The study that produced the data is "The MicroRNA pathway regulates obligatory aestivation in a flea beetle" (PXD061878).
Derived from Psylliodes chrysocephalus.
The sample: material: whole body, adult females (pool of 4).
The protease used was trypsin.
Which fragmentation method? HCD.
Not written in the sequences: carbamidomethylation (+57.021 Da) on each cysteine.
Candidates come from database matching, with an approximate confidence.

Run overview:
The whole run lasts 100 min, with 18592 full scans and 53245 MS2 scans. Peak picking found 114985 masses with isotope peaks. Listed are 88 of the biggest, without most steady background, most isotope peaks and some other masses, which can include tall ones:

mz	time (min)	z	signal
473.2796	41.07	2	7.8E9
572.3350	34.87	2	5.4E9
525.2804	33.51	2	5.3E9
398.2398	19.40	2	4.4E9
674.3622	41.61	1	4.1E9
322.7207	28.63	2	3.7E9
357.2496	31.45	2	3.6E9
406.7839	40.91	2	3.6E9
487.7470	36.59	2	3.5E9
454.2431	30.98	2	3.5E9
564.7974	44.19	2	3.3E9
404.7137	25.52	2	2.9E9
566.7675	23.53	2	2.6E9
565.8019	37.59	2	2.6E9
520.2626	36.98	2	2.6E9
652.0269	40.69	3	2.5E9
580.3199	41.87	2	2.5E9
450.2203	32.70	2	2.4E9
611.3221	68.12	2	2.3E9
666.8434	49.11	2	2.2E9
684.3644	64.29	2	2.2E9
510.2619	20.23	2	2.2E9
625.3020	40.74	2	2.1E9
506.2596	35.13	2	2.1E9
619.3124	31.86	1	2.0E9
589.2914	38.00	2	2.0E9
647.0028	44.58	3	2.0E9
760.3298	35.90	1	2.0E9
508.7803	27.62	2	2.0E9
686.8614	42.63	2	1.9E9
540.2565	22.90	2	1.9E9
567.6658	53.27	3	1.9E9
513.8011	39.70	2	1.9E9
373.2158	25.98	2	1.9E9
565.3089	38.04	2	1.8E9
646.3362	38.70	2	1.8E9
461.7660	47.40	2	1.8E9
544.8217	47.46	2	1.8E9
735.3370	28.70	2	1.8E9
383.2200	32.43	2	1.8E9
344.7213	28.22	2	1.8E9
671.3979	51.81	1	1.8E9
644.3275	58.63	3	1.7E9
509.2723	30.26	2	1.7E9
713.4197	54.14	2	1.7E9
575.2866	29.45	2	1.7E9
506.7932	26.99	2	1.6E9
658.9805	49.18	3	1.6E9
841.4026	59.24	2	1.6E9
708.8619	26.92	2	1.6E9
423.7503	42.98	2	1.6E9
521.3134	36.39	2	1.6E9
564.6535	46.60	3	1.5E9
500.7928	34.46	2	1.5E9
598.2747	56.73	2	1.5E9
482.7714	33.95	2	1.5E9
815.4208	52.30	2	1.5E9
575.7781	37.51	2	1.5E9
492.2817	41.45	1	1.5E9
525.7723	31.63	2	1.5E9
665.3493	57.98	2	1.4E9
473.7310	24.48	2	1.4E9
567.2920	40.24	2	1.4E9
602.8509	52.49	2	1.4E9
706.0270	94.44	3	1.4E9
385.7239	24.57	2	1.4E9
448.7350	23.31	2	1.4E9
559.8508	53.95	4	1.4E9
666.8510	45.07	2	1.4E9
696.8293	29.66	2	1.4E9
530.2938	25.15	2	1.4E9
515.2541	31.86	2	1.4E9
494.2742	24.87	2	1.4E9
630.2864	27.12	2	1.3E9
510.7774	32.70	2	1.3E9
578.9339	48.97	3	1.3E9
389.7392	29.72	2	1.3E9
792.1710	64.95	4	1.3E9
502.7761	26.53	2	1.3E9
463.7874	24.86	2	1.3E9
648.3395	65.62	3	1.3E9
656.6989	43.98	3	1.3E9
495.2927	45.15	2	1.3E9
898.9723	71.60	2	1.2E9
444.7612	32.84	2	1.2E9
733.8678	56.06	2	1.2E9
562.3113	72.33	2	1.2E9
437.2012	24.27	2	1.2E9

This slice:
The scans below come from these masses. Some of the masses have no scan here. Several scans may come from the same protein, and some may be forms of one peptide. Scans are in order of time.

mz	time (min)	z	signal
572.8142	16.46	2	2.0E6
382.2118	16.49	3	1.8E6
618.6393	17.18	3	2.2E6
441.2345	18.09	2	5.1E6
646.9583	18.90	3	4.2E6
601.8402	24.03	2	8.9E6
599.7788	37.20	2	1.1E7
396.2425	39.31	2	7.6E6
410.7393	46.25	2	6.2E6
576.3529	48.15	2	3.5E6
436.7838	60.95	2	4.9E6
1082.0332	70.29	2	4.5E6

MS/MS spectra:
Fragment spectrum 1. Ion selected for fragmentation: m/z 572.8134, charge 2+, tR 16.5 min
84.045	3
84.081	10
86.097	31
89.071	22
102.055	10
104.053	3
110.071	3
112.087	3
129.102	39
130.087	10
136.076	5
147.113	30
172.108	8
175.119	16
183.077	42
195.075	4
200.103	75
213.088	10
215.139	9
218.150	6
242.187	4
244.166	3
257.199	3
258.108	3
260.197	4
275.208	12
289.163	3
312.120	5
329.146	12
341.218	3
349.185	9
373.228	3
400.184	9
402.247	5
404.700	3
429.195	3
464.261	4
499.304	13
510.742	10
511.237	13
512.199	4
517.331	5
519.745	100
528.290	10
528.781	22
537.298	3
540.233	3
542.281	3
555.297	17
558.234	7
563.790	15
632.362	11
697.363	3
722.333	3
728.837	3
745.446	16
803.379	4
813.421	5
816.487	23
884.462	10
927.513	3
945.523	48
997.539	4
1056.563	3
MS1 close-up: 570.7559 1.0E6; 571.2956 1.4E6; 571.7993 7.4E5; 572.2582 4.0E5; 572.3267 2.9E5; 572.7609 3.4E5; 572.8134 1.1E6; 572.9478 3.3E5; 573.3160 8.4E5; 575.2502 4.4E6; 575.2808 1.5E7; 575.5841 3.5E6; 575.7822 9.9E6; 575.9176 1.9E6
Ion assignments: 147.113 [y1 +K] | 275.208 [y2 +K] | 517.331 [y4 +EI] | 632.362 [y5 +D] | 745.446 [y6 +I] | 373.228 [y6++] | 816.487 [y7 +A] | 945.523 [y8 +E] | 537.298 [y9++ +Q] | 200.103 [b2 +AQ] | 329.146 [b3 +E] | 400.184 [b4 +A] | 129.102 [y1-H2O] | 130.087 [y1-NH3] | 257.199 [y2-H2O] | 927.513 [y8-H2O] | 464.261 [y8-H2O++] | 1056.563 [y9-NH3] | 528.290 [y9-H2O++] | 528.781 [y9-NH3++] | 183.077 [b2-NH3] | 312.120 [b3-NH3] | 172.108 [a2] | 242.187 [int IK] | 258.108 [int QE] | 429.195 [int EAID] | 84.045 [Imm-E-H2O] | 84.081 [Imm-K-NH3] | 86.097 [Imm-L/I] | 102.055 [Imm-E]
Candidate: AQEAIDEIKK (prob. 0.99)

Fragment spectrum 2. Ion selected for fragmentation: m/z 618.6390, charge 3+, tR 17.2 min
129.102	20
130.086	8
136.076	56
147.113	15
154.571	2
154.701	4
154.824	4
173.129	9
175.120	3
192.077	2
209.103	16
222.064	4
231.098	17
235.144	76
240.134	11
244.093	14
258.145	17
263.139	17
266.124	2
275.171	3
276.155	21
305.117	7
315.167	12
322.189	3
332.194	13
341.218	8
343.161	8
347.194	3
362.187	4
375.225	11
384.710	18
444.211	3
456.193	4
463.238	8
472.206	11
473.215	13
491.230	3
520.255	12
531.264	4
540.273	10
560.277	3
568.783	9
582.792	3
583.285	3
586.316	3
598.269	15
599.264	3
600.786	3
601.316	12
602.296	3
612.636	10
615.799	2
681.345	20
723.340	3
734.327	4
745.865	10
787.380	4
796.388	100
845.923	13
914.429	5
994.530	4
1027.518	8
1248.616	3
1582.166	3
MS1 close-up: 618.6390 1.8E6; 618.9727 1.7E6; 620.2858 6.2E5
Ion assignments: 147.113 [y1 +K] | 276.155 [y2 +E] | 347.194 [y3 +A] | 734.327 [y6 +EEE] | 560.277 [y9++ +KEK] | 681.345 [y11++ +IE] | 745.865 [y12++ +E] | 796.388 [y13++ +T] | 531.264 [y13+++] | 845.923 [y14++ +V] | 263.139 [b2 +YV] | 129.102 [y1-H2O] | 130.086 [y1-NH3] | 258.145 [y2-H2O] | 615.799 [y10-H2O++] | 787.380 [y13-H2O++] | 235.144 [a2] | 612.636 [precursor-H2O+++] | 231.098 [int TE] | 136.076 [Imm-Y]
Candidate: YVTEIEKEKEEEAEK (prob. 0.99)

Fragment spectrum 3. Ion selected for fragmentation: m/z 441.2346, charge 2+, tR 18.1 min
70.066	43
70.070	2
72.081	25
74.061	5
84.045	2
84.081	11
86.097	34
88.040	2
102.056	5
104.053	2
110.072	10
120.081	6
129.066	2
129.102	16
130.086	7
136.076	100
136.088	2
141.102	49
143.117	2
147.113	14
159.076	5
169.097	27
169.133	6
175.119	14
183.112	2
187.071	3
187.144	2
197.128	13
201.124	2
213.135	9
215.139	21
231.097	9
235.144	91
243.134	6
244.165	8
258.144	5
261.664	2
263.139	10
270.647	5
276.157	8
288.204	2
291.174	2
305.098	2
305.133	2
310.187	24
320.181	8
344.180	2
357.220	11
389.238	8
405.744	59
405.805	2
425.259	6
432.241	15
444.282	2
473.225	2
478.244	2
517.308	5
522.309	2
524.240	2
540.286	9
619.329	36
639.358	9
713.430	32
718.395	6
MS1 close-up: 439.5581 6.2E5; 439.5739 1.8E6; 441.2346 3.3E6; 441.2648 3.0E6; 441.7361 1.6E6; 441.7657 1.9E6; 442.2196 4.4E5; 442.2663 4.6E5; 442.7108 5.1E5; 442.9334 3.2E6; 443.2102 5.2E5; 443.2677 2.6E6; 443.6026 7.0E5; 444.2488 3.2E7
Relative to scan 2, the neutral mass is about 972.44 Da lighter. Shared peaks include scan 2's b2, y1 and y2.
Ion assignments: 147.113 [y1 +K] | 276.157 [y2 +E] | 389.238 [y3 +I] | 619.329 [y5 +TE] | 718.395 [y6 +V] | 263.139 [b2 +YV] | 129.102 [y1-H2O] | 130.086 [y1-NH3] | 258.144 [y2-H2O] | 235.144 [a2] | 183.112 [int VT-H2O] | 201.124 [int VT] | 215.139 [int EI-CO] | 231.097 [int TE] | 243.134 [int EI] | 344.180 [int TEI] | 473.225 [int TEIE] | 72.081 [Imm-V] | 74.061 [Imm-T] | 84.045 [Imm-E-H2O] | 84.081 [Imm-K-NH3] | 86.097 [Imm-L/I] | 102.056 [Imm-E] | 136.076 [Imm-Y]
Candidate: YVTEIEK (prob. 0.95)

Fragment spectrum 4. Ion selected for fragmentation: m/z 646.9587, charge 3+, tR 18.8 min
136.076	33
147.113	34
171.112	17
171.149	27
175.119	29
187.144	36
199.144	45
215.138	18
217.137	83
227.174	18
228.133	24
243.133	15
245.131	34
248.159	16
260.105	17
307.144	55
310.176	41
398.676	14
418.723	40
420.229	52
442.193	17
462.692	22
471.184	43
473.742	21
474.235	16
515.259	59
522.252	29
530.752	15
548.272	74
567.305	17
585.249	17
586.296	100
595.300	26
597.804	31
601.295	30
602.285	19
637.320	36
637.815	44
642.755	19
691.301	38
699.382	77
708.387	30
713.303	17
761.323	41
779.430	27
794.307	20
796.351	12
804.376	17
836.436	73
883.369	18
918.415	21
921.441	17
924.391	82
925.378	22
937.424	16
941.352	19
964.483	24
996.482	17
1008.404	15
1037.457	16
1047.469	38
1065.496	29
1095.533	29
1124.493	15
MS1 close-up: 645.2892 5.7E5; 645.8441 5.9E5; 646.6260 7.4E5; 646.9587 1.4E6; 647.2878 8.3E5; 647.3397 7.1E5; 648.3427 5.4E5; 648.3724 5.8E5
Ion assignments: 147.113 [y1 +K] | 601.295 [y5] | 761.323 [y6 +C] | 924.391 [y7 +Y] | 462.692 [y7++] | 1037.457 [y8 +I] | 1124.493 [y9 +S] | 585.249 [b6] | 713.303 [b7 +Q] | 796.351 [b8-H2O] | 883.369 [b9-H2O] | 996.482 [b10-H2O] | 171.112 [a2] | 136.076 [Imm-Y]
Candidate: TPEEGAQTSIYCSTHEK isolated at M+1 (prob. 0.99)

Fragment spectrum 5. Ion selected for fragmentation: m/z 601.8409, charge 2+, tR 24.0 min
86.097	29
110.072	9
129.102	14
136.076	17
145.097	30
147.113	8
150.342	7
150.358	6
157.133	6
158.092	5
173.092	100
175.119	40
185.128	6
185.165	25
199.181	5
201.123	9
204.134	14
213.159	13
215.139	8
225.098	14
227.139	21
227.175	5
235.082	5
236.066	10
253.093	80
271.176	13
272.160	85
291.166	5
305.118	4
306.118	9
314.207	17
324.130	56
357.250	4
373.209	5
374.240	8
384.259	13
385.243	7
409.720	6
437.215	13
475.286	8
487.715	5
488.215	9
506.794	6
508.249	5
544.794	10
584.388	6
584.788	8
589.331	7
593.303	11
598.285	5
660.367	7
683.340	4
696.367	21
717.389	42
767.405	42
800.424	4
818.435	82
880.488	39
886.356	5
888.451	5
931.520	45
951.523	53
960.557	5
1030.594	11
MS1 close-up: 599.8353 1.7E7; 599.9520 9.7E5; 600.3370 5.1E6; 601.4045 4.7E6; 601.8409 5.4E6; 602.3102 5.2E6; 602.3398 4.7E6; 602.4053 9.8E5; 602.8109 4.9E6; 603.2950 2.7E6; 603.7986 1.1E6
Ion assignments: 147.113 [y1 +K] | 204.134 [y2 +G] | 374.240 [y4 +GI] | 475.286 [y5 +T] | 589.331 [y6 +N] | 660.367 [y7 +A] | 717.389 [y8 +G] | 818.435 [y9 +T] | 409.720 [y9++] | 931.520 [y10 +I] | 1030.594 [y11 +V] | 173.092 [b2 +TA] | 272.160 [b3 +V] | 385.243 [b4 +I] | 129.102 [y1-H2O] | 800.424 [y9-H2O] | 506.794 [y11-H2O++] | 145.097 [a2] | 357.250 [a4] | 185.165 [int VI-CO] | 213.159 [int VI] | 215.139 [int IT] | 314.207 [int VIT] | 86.097 [Imm-L/I]
Candidate: TAVITGANTGIGK (prob. 0.99)
Likely interfering peptide: DHALASYSAIR, 2+, precursor 602.31. Ions: 175.119 [y1] | 253.093 [b2] | 324.130 [b3] | 437.215 [b4] | 508.249 [b5] | 696.367 [y6] | 767.405 [y7] | 880.488 [y8] | 951.523 [y9]

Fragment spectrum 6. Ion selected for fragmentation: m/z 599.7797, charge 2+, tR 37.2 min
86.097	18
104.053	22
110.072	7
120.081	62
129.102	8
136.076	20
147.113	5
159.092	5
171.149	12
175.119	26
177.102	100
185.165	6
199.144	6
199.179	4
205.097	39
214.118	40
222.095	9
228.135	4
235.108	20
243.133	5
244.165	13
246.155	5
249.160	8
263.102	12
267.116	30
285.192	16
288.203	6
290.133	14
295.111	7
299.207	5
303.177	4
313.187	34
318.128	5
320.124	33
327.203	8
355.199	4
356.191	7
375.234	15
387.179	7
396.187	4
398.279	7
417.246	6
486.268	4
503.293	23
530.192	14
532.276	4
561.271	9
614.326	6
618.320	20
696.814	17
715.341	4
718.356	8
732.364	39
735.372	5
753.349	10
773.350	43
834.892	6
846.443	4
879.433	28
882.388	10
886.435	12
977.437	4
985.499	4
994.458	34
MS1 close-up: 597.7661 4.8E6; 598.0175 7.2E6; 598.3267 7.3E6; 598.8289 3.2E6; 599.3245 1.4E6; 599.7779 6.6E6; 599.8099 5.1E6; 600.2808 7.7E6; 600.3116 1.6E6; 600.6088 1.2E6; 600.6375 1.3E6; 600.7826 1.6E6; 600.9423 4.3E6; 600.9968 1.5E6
Ion assignments: 175.119 [y1 +R] | 288.203 [y2 +I] | 375.234 [y3 +S] | 503.293 [y4 +Q] | 618.320 [y5 +D] | 732.364 [y6 +N] | 879.433 [y7 +F] | 994.458 [y8 +D] | 205.097 [b2 +GF] | 320.124 [b3 +D] | 486.268 [y4-NH3] | 715.341 [y6-NH3] | 977.437 [y8-NH3] | 177.102 [a2] | 235.108 [int FD-CO] | 263.102 [int FD] | 86.097 [Imm-L/I] | 120.081 [Imm-F]
Candidate: GFDFNDQSIR (prob. 0.99)
Likely interfering peptide: GGVVIPDGMEPK, 2+, precursor 599.81. Ions: 147.113 [y1] | 214.118 [b3] | 244.165 [y2] | 313.187 [b4] | 561.271 [y5] | 773.350 [y7] | 886.435 [y8] | 985.499 [y9]

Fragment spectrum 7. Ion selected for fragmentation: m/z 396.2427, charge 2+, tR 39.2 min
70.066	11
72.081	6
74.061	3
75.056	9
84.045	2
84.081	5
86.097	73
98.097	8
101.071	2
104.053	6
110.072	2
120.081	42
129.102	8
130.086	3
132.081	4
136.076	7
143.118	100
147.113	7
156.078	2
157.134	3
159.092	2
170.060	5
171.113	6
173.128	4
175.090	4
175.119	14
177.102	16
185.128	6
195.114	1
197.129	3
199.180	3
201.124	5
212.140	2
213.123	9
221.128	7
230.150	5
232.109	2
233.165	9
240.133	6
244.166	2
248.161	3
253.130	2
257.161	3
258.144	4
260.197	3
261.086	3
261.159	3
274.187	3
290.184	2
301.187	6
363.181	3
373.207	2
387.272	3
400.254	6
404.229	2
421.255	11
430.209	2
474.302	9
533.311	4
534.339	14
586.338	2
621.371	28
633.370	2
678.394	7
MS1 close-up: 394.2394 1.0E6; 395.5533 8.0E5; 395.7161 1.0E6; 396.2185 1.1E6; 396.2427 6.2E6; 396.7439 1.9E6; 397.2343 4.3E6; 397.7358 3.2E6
Ion assignments: 175.119 [y1 +R] | 274.187 [y2 +V] | 387.272 [y3 +L] | 474.302 [y4 +S] | 621.371 [y5 +F] | 678.394 [y6 +G] | 171.113 [b2 +LG] | 257.161 [y2-NH3] | 143.118 [a2] | 290.184 [a3] | 173.128 [int SL-CO] | 201.124 [int SL] | 72.081 [Imm-V] | 86.097 [Imm-L/I] | 120.081 [Imm-F]
Candidate: LGFSLVR (prob. 0.95)

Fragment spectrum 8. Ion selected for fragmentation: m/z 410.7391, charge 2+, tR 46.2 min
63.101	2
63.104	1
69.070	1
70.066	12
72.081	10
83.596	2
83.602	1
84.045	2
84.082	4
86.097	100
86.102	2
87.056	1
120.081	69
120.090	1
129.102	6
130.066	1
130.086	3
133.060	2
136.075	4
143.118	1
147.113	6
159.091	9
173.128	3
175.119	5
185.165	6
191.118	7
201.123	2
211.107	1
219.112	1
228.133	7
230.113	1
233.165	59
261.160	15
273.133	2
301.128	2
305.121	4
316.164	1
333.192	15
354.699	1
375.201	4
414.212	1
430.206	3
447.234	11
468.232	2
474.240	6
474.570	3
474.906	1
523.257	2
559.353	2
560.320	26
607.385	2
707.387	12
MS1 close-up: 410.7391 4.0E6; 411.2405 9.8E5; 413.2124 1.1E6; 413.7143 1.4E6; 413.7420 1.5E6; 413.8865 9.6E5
Ion assignments: 147.113 [y1 +K] | 261.160 [y2 +N] | 707.387 [y6] | 228.133 [b2 +IN] | 375.201 [b3 +F] | 560.320 [b5 +KG] | 129.102 [y1-H2O] | 130.086 [y1-NH3] | 211.107 [b2-NH3] | 333.192 [int FKG] | 447.234 [int NFKG] | 84.082 [Imm-K-NH3] | 86.097 [Imm-L/I] | 87.056 [Imm-N] | 120.081 [Imm-F]
Candidate: INFKGNK (prob. 0.50)

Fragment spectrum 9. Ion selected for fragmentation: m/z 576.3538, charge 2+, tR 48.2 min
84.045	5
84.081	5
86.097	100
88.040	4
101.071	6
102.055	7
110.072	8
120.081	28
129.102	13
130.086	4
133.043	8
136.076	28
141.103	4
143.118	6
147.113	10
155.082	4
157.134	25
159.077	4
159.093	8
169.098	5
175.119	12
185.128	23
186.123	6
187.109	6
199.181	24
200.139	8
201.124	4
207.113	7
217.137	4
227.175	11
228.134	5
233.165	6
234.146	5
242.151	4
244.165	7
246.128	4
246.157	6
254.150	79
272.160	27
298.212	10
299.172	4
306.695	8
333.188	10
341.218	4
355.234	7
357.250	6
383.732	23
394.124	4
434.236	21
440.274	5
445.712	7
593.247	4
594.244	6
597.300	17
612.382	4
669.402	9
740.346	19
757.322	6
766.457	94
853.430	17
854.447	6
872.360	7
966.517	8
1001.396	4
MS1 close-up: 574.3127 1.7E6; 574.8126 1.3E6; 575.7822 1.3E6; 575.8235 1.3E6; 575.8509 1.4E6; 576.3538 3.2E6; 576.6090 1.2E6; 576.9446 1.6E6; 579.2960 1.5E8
Ion assignments: 175.119 [y1 +R] | 612.382 [y6] | 306.695 [y6++] | 669.402 [y7 +G] | 766.457 [y8 +P] | 383.732 [y8++] | 440.274 [y9++ +L] | 159.077 [b2 +GT] | 272.160 [b3 +L] | 254.150 [b3-H2O] | 244.165 [a3] | 155.082 [int PG] | 157.134 [int AL-CO] | 185.128 [int AL] | 199.181 [int LL-CO] | 227.175 [int LL] | 242.151 [int GAL] | 341.218 [int GALV] | 86.097 [Imm-L/I]
Candidate: GTLLPGPGALVR isolated at M+1 (prob. 0.99)

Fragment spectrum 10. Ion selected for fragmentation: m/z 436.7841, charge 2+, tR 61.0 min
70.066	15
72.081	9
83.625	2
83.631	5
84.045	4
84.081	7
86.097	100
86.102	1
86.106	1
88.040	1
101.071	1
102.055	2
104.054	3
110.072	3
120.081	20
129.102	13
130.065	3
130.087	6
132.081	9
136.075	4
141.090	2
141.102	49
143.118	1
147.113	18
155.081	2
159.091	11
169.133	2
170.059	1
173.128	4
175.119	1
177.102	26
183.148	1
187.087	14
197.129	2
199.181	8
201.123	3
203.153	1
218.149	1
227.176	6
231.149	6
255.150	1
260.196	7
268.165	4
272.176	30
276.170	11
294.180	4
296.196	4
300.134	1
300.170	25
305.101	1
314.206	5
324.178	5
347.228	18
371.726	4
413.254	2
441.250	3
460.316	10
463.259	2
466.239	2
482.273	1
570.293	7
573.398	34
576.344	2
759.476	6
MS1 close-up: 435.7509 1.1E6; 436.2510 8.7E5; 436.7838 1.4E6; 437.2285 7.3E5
Ion assignments: 147.113 [y1 +K] | 260.196 [y2 +L] | 347.228 [y3 +S] | 460.316 [y4 +I] | 573.398 [y5 +L] | 759.476 [y6 +W] | 300.170 [b2 +LW] | 413.254 [b3 +L] | 129.102 [y1-H2O] | 130.087 [y1-NH3] | 371.726 [y6-NH3++] | 272.176 [a2] | 173.128 [int IS-CO] | 199.181 [int LI-CO] | 201.123 [int IS] | 227.176 [int LI] | 296.196 [int LIS-H2O] | 314.206 [int LIS] | 84.081 [Imm-K-NH3] | 86.097 [Imm-L/I] | 159.091 [Imm-W]
Candidate: LWLISLK (prob. 0.99)

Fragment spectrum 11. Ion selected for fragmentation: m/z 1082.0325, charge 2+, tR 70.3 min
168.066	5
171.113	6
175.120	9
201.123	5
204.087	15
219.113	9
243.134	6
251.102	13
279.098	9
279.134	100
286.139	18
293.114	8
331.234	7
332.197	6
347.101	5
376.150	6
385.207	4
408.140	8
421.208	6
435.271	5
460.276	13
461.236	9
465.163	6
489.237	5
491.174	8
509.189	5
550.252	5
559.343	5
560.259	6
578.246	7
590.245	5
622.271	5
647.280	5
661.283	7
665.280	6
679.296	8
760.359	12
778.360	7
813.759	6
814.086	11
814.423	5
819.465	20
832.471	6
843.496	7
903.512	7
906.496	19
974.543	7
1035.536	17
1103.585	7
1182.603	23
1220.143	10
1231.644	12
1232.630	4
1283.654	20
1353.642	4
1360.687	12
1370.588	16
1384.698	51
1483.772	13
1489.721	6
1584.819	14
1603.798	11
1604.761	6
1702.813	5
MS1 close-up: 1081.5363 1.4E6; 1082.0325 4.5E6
Ion assignments: 331.234 [y3 +AIK] | 460.276 [y4 +E] | 559.343 [y5 +V] | 819.465 [y7 +PY] | 906.496 [y8 +S] | 1035.536 [y9 +E] | 1182.603 [y10 +F] | 1283.654 [y11 +T] | 1384.698 [y12 +T] | 1483.772 [y13 +V] | 1584.819 [y14 +T] | 171.113 [b2 +GI] | 286.139 [b3 +D] | 578.246 [b5 +YE] | 679.296 [b6 +T] | 778.360 [b7 +V] | 661.283 [b6-H2O] | 760.359 [b7-H2O] | 550.252 [a5] | 408.140 [int DYE] | 489.237 [int PYVE] | 509.189 [int DYET]
Candidate: GIDYETVTTFESPYVEAIK isolated at M+1 (prob. 0.99)

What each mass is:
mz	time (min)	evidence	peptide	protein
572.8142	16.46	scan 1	AQEAIDEIKK	Retinol dehydrogenase 11 (A0A9P0CYP2)
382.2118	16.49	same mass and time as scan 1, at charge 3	AQEAIDEIKK	Retinol dehydrogenase 11 (A0A9P0CYP2)
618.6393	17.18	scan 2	YVTEIEKEKEEEAEK	Proteasome subunit alpha type (A0A9P0CYY3)
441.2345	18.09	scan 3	YVTEIEK	Proteasome subunit alpha type (A0A9P0CYY3)
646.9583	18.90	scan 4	TPEEGAQTSIYCSTHEK isolated at M+1	Retinol dehydrogenase 11 (A0A9P0CYP2)
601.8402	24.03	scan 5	TAVITGANTGIGK	Retinol dehydrogenase 11 (A0A9P0CYP2)
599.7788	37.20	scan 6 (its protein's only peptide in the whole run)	GFDFNDQSIR	Uncharacterized protein (A0A9P0CKM3) (rests on one peptide)
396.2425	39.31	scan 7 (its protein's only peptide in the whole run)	LGFSLVR	JNK-interacting protein 3 (A0A9P0CUV2) (rests on one peptide)
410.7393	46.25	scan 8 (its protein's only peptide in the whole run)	INFKGNK (uncertain)	Protein phosphatase 1 regulatory subunit 37 (A0A9P0G694), if the peptide is right (rests on one peptide)
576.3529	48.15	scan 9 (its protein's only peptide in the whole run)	GTLLPGPGALVR isolated at M+1	JNK-interacting protein 3 (A0A9P0CUV2) (rests on one peptide)
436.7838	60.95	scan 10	LWLISLK	Retinol dehydrogenase 11 (A0A9P0CYP2)
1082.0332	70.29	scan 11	GIDYETVTTFESPYVEAIK isolated at M+1	Guanine nucleotide-binding protein subunit alpha (A0A9P0DBZ5)

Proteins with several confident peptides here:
- Scans 1, 4, 5 and 10: 4 peptides of Retinol dehydrogenase 11 (PSYICH_LOCUS10804, A0A9P0CYP2). These scans cover residues 19-31, 54-63, 244-260 and 290-296 of its 313 residues.
- Scans 2 and 3: 2 peptides of Proteasome subunit alpha type (PSYICH_LOCUS9129, A0A9P0CYY3). These scans cover residues 230-244 of its 249 residues.
- Scans 7 and 9: 2 peptides of JNK-interacting protein 3 (PSYICH_LOCUS7413, A0A9P0CUV2). These scans cover residues 1068-1074 and 1113-1124 of its 1242 residues.